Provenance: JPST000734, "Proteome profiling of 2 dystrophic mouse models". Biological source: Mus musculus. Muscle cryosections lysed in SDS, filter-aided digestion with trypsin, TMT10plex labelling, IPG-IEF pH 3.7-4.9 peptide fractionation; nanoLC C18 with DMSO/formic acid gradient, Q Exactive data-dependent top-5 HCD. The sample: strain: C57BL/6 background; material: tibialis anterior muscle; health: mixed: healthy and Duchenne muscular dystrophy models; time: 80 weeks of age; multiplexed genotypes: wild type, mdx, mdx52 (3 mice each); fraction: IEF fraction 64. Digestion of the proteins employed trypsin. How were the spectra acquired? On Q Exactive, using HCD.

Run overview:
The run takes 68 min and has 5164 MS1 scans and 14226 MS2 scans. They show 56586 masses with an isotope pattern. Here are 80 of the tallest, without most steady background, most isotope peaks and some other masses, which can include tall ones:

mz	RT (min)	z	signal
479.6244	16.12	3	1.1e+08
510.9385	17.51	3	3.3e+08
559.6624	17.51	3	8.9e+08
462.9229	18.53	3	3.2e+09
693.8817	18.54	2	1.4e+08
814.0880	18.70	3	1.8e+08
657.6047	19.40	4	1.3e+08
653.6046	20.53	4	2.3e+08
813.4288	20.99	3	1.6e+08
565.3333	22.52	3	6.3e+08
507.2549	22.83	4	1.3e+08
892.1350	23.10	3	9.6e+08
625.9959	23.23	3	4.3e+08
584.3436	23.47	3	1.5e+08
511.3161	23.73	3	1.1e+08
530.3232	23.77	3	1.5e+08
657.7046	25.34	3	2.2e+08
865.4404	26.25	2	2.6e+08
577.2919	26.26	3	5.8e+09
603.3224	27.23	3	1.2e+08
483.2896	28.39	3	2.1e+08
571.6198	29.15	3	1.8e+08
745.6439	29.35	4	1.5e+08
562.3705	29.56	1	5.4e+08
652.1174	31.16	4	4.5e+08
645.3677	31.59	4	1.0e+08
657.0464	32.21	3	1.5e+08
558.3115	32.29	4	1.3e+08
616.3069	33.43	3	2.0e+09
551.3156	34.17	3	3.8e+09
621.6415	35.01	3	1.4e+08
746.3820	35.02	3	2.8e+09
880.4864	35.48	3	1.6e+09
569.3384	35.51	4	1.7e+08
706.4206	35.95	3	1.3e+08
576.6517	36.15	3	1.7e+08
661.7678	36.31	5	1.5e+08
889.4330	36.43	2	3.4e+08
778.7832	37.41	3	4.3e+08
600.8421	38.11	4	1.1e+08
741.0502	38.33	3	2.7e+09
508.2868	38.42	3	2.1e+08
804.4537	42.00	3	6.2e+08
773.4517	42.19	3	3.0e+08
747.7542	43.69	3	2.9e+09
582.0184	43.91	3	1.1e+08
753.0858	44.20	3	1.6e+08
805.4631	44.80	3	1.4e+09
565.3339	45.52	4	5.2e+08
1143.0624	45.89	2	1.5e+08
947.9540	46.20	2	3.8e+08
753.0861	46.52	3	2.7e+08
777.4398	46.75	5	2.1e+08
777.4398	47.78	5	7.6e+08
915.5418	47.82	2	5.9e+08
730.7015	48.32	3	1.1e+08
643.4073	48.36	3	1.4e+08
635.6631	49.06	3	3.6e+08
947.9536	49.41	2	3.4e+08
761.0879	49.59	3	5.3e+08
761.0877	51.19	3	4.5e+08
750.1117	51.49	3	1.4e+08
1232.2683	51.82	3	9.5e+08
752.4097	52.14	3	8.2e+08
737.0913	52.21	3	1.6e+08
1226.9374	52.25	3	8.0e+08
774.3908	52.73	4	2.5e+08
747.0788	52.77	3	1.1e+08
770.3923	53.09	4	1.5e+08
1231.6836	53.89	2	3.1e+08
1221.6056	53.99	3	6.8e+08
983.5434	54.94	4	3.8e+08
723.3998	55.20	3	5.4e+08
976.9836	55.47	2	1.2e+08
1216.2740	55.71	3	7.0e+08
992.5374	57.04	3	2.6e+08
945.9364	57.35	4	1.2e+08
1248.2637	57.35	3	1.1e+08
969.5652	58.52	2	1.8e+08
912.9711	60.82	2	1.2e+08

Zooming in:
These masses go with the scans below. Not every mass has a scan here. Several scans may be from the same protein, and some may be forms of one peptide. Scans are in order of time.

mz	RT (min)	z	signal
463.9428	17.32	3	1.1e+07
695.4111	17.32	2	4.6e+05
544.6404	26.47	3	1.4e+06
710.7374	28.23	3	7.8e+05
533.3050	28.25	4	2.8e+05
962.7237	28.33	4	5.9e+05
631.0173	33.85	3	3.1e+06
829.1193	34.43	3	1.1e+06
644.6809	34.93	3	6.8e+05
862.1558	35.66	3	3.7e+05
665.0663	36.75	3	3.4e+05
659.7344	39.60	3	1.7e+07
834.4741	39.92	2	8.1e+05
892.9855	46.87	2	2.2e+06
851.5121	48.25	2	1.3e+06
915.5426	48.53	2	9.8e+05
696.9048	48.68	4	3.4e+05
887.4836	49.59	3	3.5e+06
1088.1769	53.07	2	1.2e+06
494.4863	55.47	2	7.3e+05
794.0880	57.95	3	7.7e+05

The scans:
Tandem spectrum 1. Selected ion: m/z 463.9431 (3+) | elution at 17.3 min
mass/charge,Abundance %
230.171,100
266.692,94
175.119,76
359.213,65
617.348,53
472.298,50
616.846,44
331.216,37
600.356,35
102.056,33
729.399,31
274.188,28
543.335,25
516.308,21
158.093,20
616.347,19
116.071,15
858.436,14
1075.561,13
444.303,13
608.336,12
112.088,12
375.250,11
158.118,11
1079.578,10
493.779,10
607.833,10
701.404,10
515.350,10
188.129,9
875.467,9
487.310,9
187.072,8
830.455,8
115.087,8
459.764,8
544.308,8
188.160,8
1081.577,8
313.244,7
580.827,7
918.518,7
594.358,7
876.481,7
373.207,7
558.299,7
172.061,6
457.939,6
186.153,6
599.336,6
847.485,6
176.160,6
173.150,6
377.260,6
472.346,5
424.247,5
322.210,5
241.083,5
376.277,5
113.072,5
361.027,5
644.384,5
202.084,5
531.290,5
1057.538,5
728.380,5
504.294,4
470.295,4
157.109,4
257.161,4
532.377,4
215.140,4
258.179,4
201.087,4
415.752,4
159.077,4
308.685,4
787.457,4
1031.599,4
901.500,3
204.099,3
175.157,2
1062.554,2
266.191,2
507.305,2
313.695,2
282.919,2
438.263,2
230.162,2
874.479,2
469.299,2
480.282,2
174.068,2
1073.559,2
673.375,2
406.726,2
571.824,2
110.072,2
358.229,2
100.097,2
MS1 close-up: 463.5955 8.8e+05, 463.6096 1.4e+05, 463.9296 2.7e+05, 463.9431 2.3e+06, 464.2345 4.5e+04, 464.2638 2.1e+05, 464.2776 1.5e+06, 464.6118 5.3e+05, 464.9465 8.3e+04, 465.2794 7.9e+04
Explained peaks: 175.119 y1, 532.377 y2, 266.692 y2++, 331.216 y3++, 847.485 y5, 424.247 y5++, 918.518 y6, 459.764 y6++, 1031.599 y7, 516.308 y7++, 359.213 b1, 472.298 b2, 543.335 b3, 600.356 b4, 729.399 b5, 858.436 b6, 157.109 y1-H2O, 158.093 y1-NH3, 515.350 y2-NH3, 258.179 y2-NH3++, 322.210 y3-H2O++, 830.455 y5-NH3, 901.500 y6-NH3, 507.305 y7-H2O++, 444.303 a2, 701.404 a5, 457.939 precursor-H2O+++, 159.077 internal GE-CO, 187.072 internal GE, 469.299 internal EK[TMT6plex]-H2O, 487.310 internal EK[TMT6plex], 616.347 internal EEK[TMT6plex], 673.375 internal GEEK[TMT6plex], 102.056 imm(E), 112.088 imm(R-NH3), 230.171 cleaved tag
Candidate peptides: {"[TMT6plex]-EIAGEEK[TMT6plex]R": "99%"}
From: Collagen alpha-6(VI) chain (Col6a6, Q8C6K9)

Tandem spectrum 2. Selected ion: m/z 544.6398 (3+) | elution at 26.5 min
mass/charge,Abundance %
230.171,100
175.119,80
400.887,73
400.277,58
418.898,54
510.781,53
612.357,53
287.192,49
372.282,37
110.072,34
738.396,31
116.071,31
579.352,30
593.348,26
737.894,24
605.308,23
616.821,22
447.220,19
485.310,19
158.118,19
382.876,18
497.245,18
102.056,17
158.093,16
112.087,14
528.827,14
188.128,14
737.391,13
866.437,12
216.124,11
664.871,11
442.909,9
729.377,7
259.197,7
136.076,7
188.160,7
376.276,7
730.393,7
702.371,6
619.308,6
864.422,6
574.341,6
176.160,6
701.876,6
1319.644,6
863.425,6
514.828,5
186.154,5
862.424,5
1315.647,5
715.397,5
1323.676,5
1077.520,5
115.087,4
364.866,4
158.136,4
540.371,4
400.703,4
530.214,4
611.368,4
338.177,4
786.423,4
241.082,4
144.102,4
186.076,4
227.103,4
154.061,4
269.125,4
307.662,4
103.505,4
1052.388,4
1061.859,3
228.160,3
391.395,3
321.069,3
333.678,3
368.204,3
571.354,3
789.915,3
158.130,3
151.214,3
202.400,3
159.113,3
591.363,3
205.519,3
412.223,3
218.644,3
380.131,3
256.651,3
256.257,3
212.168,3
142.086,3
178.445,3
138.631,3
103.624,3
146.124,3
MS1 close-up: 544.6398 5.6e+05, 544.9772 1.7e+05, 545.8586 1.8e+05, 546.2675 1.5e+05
Explained peaks: 175.119 y1, 447.220 y3, 510.781 y6++, 616.821 y8++, 287.192 b1, 400.277 b2, 612.357 b4, 485.310 b5++, 528.827 b6++, 593.348 b7++, 664.871 b8++, 158.093 y1-NH3, 259.197 a1, 372.282 a2, 574.341 internal K[TMT6plex]SE, 786.423 internal PDK[TMT6plex]SE, 102.056 imm(E), 112.087 imm(R-NH3), 230.171 cleaved tag
Candidate peptides: {"[TMT6plex]-GLPDK[TMT6plex]SEE[Methyl]ER": "65%", "[TMT6plex]-GLPDK[TMT6plex]SEEE[Methyl]R": "20%"}
From: Voltage-dependent L-type calcium channel subunit alpha-1S (Cacna1s, Q02789)

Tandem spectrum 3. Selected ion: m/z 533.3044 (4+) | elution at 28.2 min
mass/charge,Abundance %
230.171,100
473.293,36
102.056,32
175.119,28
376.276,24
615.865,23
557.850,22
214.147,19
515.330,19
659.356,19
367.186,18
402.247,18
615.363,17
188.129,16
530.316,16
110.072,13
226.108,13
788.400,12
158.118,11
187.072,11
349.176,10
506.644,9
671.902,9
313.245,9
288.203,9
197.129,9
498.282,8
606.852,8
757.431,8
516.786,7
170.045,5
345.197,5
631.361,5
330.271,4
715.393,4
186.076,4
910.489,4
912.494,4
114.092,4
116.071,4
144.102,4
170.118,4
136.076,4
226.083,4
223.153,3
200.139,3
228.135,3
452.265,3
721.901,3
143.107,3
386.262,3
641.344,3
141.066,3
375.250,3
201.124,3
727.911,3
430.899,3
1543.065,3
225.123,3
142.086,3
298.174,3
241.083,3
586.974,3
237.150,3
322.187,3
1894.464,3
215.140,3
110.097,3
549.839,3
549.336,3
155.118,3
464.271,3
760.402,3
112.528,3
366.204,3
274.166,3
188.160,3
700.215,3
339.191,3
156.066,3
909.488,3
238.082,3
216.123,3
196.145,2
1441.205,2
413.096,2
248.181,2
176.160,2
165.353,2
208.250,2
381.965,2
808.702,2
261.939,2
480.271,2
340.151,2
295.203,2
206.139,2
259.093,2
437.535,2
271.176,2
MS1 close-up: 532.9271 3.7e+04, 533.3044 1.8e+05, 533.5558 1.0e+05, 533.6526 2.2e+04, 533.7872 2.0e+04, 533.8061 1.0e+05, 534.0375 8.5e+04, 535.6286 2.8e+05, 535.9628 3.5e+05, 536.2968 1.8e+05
Explained peaks: 175.119 y1, 288.203 y2, 402.247 y3, 515.330 y4, 757.431 y6, 557.850 y7++, 615.363 y8++, 671.902 y9++, 473.293 b2, 237.150 b2++, 530.316 b3, 659.356 b4, 788.400 b5, 271.176 y2-NH3, 549.336 y7-NH3++, 606.852 y8-NH3++, 727.911 y10-NH3++, 641.344 b4-H2O, 330.271 a1, 631.361 a4, 760.402 a5, 715.393 internal DK[TMT6plex]NQ, 102.056 imm(E), 230.171 cleaved tag, 549.839 y7-NH3++ iso1, 615.865 y8++ iso1
Candidate peptides: {"K[TMT6plex]DGEEIDK[TMT6plex]NQINIR": "99%"}
From: Myosin-binding protein C, slow-type (Mybpc1, Q6P6L5)

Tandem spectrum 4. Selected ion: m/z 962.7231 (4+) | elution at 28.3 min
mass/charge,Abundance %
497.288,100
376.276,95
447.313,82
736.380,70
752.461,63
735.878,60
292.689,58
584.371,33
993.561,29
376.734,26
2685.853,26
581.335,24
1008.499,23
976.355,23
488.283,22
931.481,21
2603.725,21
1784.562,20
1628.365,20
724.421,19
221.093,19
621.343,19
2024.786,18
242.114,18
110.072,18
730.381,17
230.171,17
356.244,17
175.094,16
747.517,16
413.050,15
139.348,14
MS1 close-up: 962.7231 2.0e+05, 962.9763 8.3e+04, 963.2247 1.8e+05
Explained peaks: 376.276 y1, 447.313 y2, 584.371 y3, 292.689 y3++, 752.461 y5, 376.734 y5++, 993.561 y8, 497.288 y8++, 581.335 y10++, 735.878 b11++, 1008.499 b16++, 488.283 y8-H2O++, 242.114 internal GSP, 110.072 imm(H), 230.171 cleaved tag, 736.380 b11++ iso1
Candidate peptides: {"[TMT6plex]-NRPETSLNQSNVTTEDM[Oxidation]YTN[Deamidated]GSPAPGSPAHAK[TMT6plex] with an M+1 precursor": "85%"}
From: 55 kDa erythrocyte membrane protein (Mpp1, P70290)

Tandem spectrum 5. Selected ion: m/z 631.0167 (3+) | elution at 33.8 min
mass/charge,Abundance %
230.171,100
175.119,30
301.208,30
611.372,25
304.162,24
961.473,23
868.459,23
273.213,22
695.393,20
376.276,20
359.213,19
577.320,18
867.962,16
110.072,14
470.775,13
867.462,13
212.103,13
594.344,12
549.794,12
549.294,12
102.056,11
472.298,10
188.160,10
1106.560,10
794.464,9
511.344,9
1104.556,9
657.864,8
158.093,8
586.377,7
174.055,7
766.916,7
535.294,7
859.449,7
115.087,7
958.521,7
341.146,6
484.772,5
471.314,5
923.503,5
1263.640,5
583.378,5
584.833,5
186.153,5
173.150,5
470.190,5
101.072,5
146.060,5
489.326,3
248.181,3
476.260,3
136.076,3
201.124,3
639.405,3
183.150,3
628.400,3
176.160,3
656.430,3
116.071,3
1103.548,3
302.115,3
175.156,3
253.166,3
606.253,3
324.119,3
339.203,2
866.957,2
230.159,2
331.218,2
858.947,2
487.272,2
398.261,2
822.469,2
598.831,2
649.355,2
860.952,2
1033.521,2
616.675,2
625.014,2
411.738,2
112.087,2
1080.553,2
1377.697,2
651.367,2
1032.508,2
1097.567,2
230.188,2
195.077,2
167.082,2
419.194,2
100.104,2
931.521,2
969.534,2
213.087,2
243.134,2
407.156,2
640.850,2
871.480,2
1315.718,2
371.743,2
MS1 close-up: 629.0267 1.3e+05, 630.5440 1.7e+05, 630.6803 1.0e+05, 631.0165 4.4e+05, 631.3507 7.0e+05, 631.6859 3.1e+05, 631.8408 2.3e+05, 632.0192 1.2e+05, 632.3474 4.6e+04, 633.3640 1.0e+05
Explained peaks: 376.276 y1, 594.344 y2, 695.393 y3, 794.464 y4, 923.503 y5, 1263.640 y8, 766.916 y10++, 359.213 b1, 472.298 b2, 628.400 b3, 484.772 b6++, 1097.567 b7, 549.294 b7++, 598.831 b8++, 649.355 b9++, 577.320 y2-NH3, 611.372 b3-NH3, 822.469 b5-NH3, 411.738 b5-NH3++, 476.260 b6-NH3++, 1080.553 b7-NH3, 331.218 a1, 625.014 precursor-H2O+++, 341.146 internal PNE, 419.194 internal VTW[Dioxidation], 470.190 internal PNEE, 102.056 imm(E), 112.087 imm(R-NH3), 230.171 cleaved tag, 549.794 b7++ iso1
Candidate peptides: {"[TMT6plex]-ELRPNEEVTW[Dioxidation]K[TMT6plex]": "90%"}
From: NADH dehydrogenase [ubiquinone] 1 beta subcomplex subunit 1 (Ndufb1, P0DN34)

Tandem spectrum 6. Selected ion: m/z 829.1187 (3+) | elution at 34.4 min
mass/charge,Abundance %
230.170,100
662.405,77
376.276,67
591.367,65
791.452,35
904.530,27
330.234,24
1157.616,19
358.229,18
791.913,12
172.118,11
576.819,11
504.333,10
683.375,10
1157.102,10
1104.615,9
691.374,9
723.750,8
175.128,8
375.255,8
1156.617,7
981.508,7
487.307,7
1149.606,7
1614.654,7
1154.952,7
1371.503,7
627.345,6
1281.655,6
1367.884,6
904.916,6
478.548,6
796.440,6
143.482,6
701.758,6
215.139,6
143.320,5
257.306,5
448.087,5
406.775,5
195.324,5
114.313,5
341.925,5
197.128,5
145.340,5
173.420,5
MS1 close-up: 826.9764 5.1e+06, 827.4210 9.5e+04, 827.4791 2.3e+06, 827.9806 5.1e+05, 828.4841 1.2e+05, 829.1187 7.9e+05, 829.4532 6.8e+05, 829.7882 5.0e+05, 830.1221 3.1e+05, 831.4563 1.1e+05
Explained peaks: -
Candidate peptides: unknown

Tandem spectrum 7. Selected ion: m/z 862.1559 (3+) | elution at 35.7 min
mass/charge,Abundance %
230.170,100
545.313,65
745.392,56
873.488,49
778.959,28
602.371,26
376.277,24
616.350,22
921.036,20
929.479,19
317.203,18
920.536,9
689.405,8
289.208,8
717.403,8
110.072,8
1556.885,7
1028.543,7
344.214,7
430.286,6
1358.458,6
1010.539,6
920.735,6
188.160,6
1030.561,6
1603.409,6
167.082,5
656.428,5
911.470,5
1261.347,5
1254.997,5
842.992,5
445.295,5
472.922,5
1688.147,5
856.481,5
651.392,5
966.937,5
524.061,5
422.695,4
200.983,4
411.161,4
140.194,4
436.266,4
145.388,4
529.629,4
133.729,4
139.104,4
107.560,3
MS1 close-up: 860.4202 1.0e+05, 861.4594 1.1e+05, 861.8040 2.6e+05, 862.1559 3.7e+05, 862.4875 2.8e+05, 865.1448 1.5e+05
Explained peaks: 376.277 y1, 602.371 y3, 689.405 y4, 873.488 y6, 651.392 y8++, 1556.885 y11, 778.959 y11++, 920.536 y14++, 317.203 b1, 430.286 b2, 545.313 b3, 616.350 b4, 745.392 b5, 929.479 b7, 1028.543 b8, 856.481 b13++, 911.470 b7-H2O, 1010.539 b8-H2O, 289.208 a1, 717.403 a5, 230.170 cleaved tag
Candidate peptides: {"[TMT6plex]-SLDAEPSVPSAAK[TMT6plex]PSSPEK[TMT6plex]": "99%"}
From: Pogo transposable element with ZNF domain (Pogz, Q8BZH4)

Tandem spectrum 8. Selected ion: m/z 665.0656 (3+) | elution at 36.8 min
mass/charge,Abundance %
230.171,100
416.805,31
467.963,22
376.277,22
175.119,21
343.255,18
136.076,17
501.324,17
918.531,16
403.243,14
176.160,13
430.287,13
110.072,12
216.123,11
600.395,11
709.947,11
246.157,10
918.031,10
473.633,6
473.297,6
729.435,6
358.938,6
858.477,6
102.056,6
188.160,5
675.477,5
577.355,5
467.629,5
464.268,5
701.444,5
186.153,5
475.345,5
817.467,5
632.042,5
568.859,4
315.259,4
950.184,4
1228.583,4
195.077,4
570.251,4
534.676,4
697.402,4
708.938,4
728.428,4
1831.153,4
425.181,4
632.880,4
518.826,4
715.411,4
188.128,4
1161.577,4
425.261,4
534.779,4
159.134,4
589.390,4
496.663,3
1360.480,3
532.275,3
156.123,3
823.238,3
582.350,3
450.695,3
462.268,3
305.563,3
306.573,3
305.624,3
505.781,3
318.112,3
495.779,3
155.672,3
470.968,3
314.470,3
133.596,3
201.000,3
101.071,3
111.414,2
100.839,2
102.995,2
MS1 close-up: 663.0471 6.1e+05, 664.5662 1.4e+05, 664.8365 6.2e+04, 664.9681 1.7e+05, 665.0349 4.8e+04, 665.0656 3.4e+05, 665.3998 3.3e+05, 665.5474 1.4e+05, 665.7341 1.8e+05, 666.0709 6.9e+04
Explained peaks: 475.345 y2, 416.805 y3++, 632.880 y7++, 697.402 y8++, 343.255 b1, 430.287 b2, 501.324 b3, 600.395 b4, 729.435 b5, 858.477 b6, 1161.577 b9, 315.259 a1, 701.444 a5, 102.056 imm(E), 230.171 cleaved tag
Candidate peptides: {"[TMT6plex]-LSAVEESTDK[TMT6plex]K[TMT6plex]V": "99%"}
From: Mixed lineage kinase domain-like protein (Mlkl, Q9D2Y4)

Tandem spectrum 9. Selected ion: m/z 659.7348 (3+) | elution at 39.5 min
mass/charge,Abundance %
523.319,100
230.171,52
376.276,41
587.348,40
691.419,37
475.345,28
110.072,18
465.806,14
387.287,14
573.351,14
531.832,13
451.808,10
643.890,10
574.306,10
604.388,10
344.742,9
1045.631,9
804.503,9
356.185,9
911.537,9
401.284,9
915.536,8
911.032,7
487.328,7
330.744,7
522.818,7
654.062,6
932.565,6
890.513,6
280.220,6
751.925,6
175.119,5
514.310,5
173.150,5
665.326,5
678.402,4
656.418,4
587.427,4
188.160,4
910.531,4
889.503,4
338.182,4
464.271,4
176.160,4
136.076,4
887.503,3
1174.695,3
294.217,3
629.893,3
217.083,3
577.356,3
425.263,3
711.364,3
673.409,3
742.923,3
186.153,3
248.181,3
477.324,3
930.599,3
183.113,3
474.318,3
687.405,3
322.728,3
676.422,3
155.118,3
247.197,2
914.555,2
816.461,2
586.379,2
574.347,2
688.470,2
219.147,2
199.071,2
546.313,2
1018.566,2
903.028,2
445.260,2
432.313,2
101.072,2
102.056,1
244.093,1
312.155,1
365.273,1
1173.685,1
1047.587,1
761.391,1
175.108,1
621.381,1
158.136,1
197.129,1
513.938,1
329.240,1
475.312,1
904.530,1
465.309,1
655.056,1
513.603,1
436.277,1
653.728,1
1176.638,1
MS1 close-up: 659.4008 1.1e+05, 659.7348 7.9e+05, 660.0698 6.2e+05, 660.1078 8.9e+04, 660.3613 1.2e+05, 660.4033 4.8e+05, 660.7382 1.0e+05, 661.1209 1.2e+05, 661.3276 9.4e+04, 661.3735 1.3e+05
Explained peaks: 376.276 y1, 475.345 y2, 604.388 y3, 804.503 y5, 932.565 y6, 1045.631 b7, 523.319 b7++, 1173.685 b8, 587.348 b8++, 687.405 b10++, 751.925 b11++, 586.379 y3-H2O, 914.555 y6-H2O, 915.536 y6-NH3, 514.310 b7-H2O++, 678.402 b10-H2O++, 742.923 b11-H2O++, 653.728 precursor-H2O+++, 654.062 precursor-NH3+++, 101.072 imm(Q), 102.056 imm(E), 230.171 cleaved tag
Candidate peptides: {"[TMT6plex]-KAFLEARQSLEVK[TMT6plex]": "25%"}
From: Adenylate cyclase type 3 (Adcy3, Q8VHH7), if the peptide is right

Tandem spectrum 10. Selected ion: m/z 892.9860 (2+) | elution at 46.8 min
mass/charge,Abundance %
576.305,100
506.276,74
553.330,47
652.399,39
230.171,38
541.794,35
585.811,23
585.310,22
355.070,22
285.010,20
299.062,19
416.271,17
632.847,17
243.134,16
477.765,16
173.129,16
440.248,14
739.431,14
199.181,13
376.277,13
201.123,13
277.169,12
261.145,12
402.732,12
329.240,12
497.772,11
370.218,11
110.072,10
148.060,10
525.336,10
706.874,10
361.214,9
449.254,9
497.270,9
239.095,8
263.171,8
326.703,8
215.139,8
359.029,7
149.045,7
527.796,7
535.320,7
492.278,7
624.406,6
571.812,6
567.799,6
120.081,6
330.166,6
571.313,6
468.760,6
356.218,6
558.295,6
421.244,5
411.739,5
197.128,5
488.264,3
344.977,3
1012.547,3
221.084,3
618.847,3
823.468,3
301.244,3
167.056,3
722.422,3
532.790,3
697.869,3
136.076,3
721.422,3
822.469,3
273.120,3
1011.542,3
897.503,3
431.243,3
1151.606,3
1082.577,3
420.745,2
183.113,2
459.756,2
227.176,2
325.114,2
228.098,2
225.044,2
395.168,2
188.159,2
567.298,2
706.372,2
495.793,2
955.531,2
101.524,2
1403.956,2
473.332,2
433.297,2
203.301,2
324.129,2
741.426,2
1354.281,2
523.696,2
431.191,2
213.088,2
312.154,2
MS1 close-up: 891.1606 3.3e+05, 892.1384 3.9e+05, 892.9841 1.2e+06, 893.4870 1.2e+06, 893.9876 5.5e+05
Explained peaks: 148.060 y1, 261.145 y2, 329.240 b1, 416.271 b2, 553.330 b3, 652.399 b4, 739.431 b5, 897.503 b7, 477.765 b8++, 1011.542 b9, 506.276 b9++, 1082.577 b10, 541.794 b10++, 585.310 b11++, 706.372 b13++, 243.134 y2-H2O, 356.218 y3-H2O, 535.320 b3-H2O, 721.422 b5-H2O, 822.469 b6-H2O, 468.760 b8-H2O++, 497.270 b9-H2O++, 532.790 b10-H2O++, 1151.606 b11-H2O, 576.305 b11-H2O++, 632.847 b12-H2O++, 301.244 a1, 525.336 a3, 624.406 a4, 173.129 internal SL-CO, 183.113 internal SL-H2O, 199.181 internal LL-CO, 201.123 internal SL, 227.176 internal LL, 273.120 internal TGGG, 312.154 internal SLE-H2O, 330.166 internal SLE, 110.072 imm(H), 230.171 cleaved tag, 585.811 b11++ iso1
Candidate peptides: {"[TMT6plex]-VSHVSTGGGASLELLE": "99%"}
From: Phosphoglycerate kinase 1 (Pgk1, P09411) (or a close relative)

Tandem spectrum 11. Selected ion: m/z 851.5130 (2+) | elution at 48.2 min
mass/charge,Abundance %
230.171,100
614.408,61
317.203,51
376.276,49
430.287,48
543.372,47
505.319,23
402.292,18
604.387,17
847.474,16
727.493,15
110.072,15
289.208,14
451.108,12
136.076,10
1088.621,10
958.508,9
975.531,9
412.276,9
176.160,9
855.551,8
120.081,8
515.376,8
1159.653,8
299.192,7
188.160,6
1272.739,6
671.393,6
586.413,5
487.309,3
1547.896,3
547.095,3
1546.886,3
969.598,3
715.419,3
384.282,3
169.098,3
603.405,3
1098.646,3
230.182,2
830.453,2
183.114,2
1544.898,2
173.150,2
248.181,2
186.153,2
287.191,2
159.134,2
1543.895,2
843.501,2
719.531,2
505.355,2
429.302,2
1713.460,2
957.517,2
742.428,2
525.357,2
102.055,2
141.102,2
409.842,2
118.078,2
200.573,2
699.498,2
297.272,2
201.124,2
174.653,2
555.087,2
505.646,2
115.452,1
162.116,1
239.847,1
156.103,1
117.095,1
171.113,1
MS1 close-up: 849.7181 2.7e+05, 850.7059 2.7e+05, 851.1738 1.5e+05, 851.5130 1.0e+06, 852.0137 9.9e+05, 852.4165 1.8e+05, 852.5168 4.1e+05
Explained peaks: 376.276 y1, 505.319 y2, 604.387 y3, 847.474 y5, 975.531 y6, 1088.621 y7, 1159.653 y8, 1272.739 y9, 317.203 b1, 430.287 b2, 543.372 b3, 614.408 b4, 727.493 b5, 855.551 b6, 969.598 b7, 1098.646 b8, 487.309 y2-H2O, 715.419 y4-H2O, 830.453 y5-NH3, 957.517 y6-H2O, 958.508 y6-NH3, 412.276 b2-H2O, 525.357 b3-H2O, 289.208 a1, 402.292 a2, 515.376 a3, 586.413 a4, 699.498 a5, 102.055 imm(E), 230.171 cleaved tag
Candidate peptides: {"[TMT6plex]-SILAIQNEVEK[TMT6plex]": "99%"}
From: Alpha-actinin-2 (Actn2, Q9JI91)

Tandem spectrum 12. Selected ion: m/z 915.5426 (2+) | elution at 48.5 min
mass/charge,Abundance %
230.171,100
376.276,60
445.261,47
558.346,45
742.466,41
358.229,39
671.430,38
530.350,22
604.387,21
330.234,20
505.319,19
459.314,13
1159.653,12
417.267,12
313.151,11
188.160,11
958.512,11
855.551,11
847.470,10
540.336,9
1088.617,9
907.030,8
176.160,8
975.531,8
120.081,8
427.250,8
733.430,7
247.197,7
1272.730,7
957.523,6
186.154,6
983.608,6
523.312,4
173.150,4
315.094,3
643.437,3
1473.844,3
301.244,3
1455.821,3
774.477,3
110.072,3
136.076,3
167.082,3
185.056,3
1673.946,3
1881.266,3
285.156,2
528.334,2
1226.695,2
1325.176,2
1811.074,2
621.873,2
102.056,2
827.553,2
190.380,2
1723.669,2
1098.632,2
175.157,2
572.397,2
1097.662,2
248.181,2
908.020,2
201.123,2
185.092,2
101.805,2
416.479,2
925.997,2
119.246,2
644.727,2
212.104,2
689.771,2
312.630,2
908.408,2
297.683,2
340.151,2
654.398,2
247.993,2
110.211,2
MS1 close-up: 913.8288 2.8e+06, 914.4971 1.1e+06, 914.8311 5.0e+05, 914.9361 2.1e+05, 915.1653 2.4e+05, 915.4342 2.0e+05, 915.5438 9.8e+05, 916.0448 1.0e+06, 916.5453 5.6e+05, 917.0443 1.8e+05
Relative to scan 11, the neutral mass is about 128.06 Da heavier. The peaks in common include scan 11's y1, y2, y3, y5, y6, y7, y8 and y9. Moved by the same mass: scan 11's b1 to 445.261 (b2 here), b2 to 558.346 (b3 here), b3 to 671.430 (b4 here), b4 to 742.466 (b5 here), b5 to 855.551 (b6 here).
Explained peaks: 376.276 y1, 505.319 y2, 604.387 y3, 733.430 y4, 847.470 y5, 975.531 y6, 1088.617 y7, 1159.653 y8, 1272.730 y9, 358.229 b1, 445.261 b2, 558.346 b3, 671.430 b4, 742.466 b5, 855.551 b6, 983.608 b7, 1097.662 b8, 1226.695 b9, 957.523 y6-H2O, 958.512 y6-NH3, 1455.821 y11-NH3, 427.250 b2-H2O, 540.336 b3-H2O, 654.398 b4-NH3, 330.234 a1, 417.267 a2, 530.350 a3, 643.437 a4, 827.553 a6, 907.030 precursor-NH3++, 201.123 internal SI, 102.056 imm(E), 230.171 cleaved tag
Candidate peptides: {"[TMT6plex]-QSILAIQNEVEK[TMT6plex]": "99%"}
From: Alpha-actinin-2 (Actn2, Q9JI91)

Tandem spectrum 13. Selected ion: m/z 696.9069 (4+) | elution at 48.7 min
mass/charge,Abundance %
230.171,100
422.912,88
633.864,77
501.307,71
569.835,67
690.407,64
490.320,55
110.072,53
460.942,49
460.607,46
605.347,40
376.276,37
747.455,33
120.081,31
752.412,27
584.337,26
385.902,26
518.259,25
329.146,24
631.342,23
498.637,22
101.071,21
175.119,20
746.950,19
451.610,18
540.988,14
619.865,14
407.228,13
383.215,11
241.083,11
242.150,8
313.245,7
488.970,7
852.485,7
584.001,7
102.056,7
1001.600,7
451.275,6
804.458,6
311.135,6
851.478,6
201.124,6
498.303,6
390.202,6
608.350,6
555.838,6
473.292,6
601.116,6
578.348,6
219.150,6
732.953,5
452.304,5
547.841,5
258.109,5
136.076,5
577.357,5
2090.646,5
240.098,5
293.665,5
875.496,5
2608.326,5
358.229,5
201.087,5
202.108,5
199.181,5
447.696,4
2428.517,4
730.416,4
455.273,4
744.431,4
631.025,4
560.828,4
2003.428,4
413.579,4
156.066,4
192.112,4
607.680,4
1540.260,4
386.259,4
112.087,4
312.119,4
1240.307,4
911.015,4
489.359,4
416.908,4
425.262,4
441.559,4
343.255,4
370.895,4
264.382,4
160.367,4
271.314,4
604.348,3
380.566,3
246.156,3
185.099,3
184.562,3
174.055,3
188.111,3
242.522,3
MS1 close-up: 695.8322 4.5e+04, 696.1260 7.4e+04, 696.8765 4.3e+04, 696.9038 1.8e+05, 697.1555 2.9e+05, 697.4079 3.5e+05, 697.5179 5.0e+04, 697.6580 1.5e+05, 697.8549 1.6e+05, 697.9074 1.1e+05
Explained peaks: 376.276 y1, 490.320 y2, 605.347 y3, 752.412 y4, 851.478 y5, 1001.600 b5, 501.307 b5++, 569.835 b6++, 633.864 b7++, 422.912 b7+++, 690.407 b8++, 460.607 b8+++, 746.950 b9++, 498.303 b9+++, 540.988 b10+++, 875.496 b11++, 584.001 b11+++, 911.015 b12++, 607.680 b12+++, 473.292 y2-NH3, 560.828 b6-H2O++, 201.087 internal EA, 240.098 internal QE-H2O, 242.150 internal QL, 258.109 internal QE, 311.135 internal QEA-H2O, 329.146 internal QEA, 101.071 imm(Q), 102.056 imm(E), 110.072 imm(H), 120.081 imm(F), 230.171 cleaved tag, 460.942 b8+++ iso1, 747.455 b9++ iso1
Candidate peptides: {"[TMT6plex]-K[TMT6plex]LEGDHQLIQEALVFDNK[TMT6plex]": "98%"}
From: Alpha-actinin-2 (Actn2, Q9JI91)

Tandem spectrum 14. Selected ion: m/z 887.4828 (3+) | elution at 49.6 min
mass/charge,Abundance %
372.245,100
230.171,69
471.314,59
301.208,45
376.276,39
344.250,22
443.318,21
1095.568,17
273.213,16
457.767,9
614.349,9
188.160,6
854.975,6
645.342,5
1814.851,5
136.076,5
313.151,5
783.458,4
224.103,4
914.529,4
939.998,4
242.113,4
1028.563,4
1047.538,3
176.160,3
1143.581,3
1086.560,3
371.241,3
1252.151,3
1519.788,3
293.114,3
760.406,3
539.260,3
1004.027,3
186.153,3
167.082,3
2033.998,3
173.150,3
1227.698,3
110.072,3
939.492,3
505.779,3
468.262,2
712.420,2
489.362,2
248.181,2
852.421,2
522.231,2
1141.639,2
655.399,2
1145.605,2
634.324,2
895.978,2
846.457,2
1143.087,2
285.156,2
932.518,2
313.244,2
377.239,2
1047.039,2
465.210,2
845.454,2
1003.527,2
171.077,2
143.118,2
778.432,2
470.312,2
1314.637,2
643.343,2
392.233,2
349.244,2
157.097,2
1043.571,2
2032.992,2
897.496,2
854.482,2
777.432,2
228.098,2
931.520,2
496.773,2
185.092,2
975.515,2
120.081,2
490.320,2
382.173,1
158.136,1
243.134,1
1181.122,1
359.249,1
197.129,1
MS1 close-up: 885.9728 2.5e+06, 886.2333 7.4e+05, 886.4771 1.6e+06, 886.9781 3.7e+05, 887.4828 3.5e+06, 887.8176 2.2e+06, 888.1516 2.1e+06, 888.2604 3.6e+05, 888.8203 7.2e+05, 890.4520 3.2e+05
Explained peaks: 376.276 y1, 645.342 y4, 914.529 y6, 457.767 y6++, 1043.571 y7, 1227.698 y9, 614.349 y9++, 1519.788 y11, 760.406 y11++, 845.454 y13++, 895.978 y14++, 939.492 y15++, 1003.527 y17++, 1047.039 y18++, 1095.568 y19++, 301.208 b1, 372.245 b2, 471.314 b3, 655.399 b5, 712.420 b6, 783.458 b7, 1028.563 b10, 1141.639 b11, 1143.087 b21++, 359.249 y1-NH3, 897.496 y6-NH3, 1086.560 y19-H2O++, 273.213 a1, 344.250 a2, 443.318 a3, 157.097 internal PS-CO, 167.082 internal PS-H2O, 185.092 internal PS, 197.129 internal VP, 224.103 internal PSG-H2O, 242.113 internal PSG, 243.134 internal LE, 293.114 internal YE, 313.151 internal PSGA, 136.076 imm(Y), 230.171 cleaved tag, 939.998 y15++ iso1, 1004.027 y17++ iso1, 1047.538 y18++ iso1, 1143.581 b21++ iso1
Candidate peptides: {"[TMT6plex]-AAVPSGASTGIYEALELRD[Dehydrated]GDK[TMT6plex]": "45%", "[TMT6plex]-AAVPSGASTGIYEALELRDGD[Dehydrated]K[TMT6plex]": "45%"}
From: Beta-enolase (Eno3, P21550) (or a close relative)

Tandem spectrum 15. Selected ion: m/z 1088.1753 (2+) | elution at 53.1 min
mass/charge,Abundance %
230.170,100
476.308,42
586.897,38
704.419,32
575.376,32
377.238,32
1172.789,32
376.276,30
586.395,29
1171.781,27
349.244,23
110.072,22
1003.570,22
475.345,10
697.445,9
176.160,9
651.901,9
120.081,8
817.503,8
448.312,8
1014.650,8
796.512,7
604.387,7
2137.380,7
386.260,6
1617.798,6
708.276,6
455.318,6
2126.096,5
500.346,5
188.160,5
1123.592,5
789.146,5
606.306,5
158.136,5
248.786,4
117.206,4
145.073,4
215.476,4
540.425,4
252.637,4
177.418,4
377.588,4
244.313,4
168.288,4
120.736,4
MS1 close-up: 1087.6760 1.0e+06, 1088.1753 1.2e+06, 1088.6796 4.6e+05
Explained peaks: 376.276 y1, 475.345 y2, 604.387 y3, 1171.781 y6, 586.395 y6++, 377.238 b1, 476.308 b2, 575.376 b3, 704.419 b4, 817.503 b5, 1003.570 b7, 349.244 a1, 448.312 a2, 455.318 internal PK[TMT6plex], 697.445 internal PK[TMT6plex]LE, 796.512 internal PK[TMT6plex]LEV, 120.081 imm(F), 230.170 cleaved tag, 586.897 y6++ iso1, 1172.789 y6 iso1
Candidate peptides: {"[TMT6plex]-FVVELADPK[TMT6plex]LEVK[TMT6plex] with an M+1 precursor": "99%"}
From: Myosin-binding protein C, slow-type (Mybpc1, Q6P6L5)

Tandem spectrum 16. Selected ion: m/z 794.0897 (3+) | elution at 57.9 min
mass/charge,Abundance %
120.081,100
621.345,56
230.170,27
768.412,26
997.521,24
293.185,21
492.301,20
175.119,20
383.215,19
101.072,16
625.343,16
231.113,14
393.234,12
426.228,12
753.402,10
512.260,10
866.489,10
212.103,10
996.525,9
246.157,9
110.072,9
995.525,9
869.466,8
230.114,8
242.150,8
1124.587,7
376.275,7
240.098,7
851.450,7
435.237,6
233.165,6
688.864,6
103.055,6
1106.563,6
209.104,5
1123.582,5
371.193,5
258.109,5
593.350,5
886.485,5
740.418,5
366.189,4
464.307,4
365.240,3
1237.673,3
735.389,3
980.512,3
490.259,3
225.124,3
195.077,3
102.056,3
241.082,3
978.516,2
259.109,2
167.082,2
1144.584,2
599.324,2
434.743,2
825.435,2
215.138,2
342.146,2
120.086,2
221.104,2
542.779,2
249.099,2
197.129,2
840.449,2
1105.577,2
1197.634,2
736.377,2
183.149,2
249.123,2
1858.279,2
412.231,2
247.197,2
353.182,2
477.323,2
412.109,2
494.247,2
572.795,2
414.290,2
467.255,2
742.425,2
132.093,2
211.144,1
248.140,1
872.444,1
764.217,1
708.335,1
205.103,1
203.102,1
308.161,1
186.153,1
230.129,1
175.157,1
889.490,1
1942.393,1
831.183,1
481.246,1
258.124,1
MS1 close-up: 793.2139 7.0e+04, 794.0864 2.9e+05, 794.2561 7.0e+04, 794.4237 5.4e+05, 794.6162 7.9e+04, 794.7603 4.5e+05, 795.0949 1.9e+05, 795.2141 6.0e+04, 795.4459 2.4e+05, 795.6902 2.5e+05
Explained peaks: 175.119 y1, 246.157 y2, 383.215 y3, 512.260 y4, 625.343 y5, 753.402 y6, 866.489 y7, 995.525 y8, 1123.582 y9, 393.234 b1, 492.301 b2, 621.345 b3, 768.412 b4, 869.466 b5, 997.521 b6, 1144.584 b7, 366.189 y3-NH3, 494.247 y4-H2O, 735.389 y6-H2O, 736.377 y6-NH3, 978.516 y8-NH3, 1105.577 y9-H2O, 1106.563 y9-NH3, 851.450 b5-H2O, 365.240 a1, 464.307 a2, 593.350 a3, 740.418 a4, 209.104 internal HA, 212.103 internal TQ-H2O, 230.114 internal TQ, 231.113 internal FT-H2O, 240.098 internal QE-H2O, 242.150 internal LQ, 249.123 internal FT, 258.109 internal QE, 353.182 internal LQE-H2O, 371.193 internal LQE, 101.072 imm(Q), 102.056 imm(E), 110.072 imm(H), 120.081 imm(F), 230.170 cleaved tag, 996.525 y8 iso1, 1124.587 y9 iso1
Candidate peptides: {"[TMT6plex]-YVEFTQFLQELQLEHAR": "99%"}
From: Electrogenic aspartate/glutamate antiporter SLC25A12, mitochondrial (Slc25a12, Q8BH59)

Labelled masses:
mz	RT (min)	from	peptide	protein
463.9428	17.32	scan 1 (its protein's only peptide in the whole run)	[TMT6plex]-EIAGEEK[TMT6plex]R	Col6a6 (rests on one peptide)
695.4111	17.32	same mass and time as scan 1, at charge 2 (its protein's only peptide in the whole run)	[TMT6plex]-EIAGEEK[TMT6plex]R	Col6a6 (rests on one peptide)
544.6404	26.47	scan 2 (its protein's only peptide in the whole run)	[TMT6plex]-GLPDK[TMT6plex]SEE[Methyl]ER (site uncertain)	Cacna1s (rests on one peptide)
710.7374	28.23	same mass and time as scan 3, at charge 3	K[TMT6plex]DGEEIDK[TMT6plex]NQINIR	Mybpc1
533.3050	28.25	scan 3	K[TMT6plex]DGEEIDK[TMT6plex]NQINIR	Mybpc1
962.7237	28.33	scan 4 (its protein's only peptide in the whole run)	[TMT6plex]-NRPETSLNQSNVTTEDM[Oxidation]YTN[Deamidated]GSPAPGSPAHAK[TMT6plex] with an M+1 precursor	Mpp1 (rests on one peptide)
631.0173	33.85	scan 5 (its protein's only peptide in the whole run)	[TMT6plex]-ELRPNEEVTW[Dioxidation]K[TMT6plex]	Ndufb1 (rests on one peptide)
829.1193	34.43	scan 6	unknown	-
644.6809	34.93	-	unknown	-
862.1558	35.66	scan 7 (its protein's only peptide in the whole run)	[TMT6plex]-SLDAEPSVPSAAK[TMT6plex]PSSPEK[TMT6plex]	Pogz (rests on one peptide)
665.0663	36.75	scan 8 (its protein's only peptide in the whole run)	[TMT6plex]-LSAVEESTDK[TMT6plex]K[TMT6plex]V	Mlkl (rests on one peptide)
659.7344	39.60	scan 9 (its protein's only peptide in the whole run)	[TMT6plex]-KAFLEARQSLEVK[TMT6plex] (only a guess)	Adcy3, if the peptide is right (rests on one peptide)
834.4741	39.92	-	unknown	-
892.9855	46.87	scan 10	[TMT6plex]-VSHVSTGGGASLELLE	Pgk1 (or a close relative)
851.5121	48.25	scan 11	[TMT6plex]-SILAIQNEVEK[TMT6plex]	Actn2
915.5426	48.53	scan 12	[TMT6plex]-QSILAIQNEVEK[TMT6plex]	Actn2
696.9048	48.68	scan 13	[TMT6plex]-K[TMT6plex]LEGDHQLIQEALVFDNK[TMT6plex]	Actn2
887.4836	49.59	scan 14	[TMT6plex]-AAVPSGASTGIYEALELRD[Dehydrated]GDK[TMT6plex] (site uncertain)	Eno3 (or a close relative)
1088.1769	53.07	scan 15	[TMT6plex]-FVVELADPK[TMT6plex]LEVK[TMT6plex] with an M+1 precursor	Mybpc1
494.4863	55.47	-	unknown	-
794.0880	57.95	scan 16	[TMT6plex]-YVEFTQFLQELQLEHAR	Slc25a12

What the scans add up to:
- Scans 3 and 15: 2 peptides of Myosin-binding protein C, slow-type (Mybpc1, Q6P6L5). These scans cover residues 273-285 and 858-871 of its 1124 residues.
- Scans 11, 12 and 13: 3 peptides of Alpha-actinin-2 (Actn2, Q9JI91). These scans cover residues 573-584 and 694-711 of its 894 residues.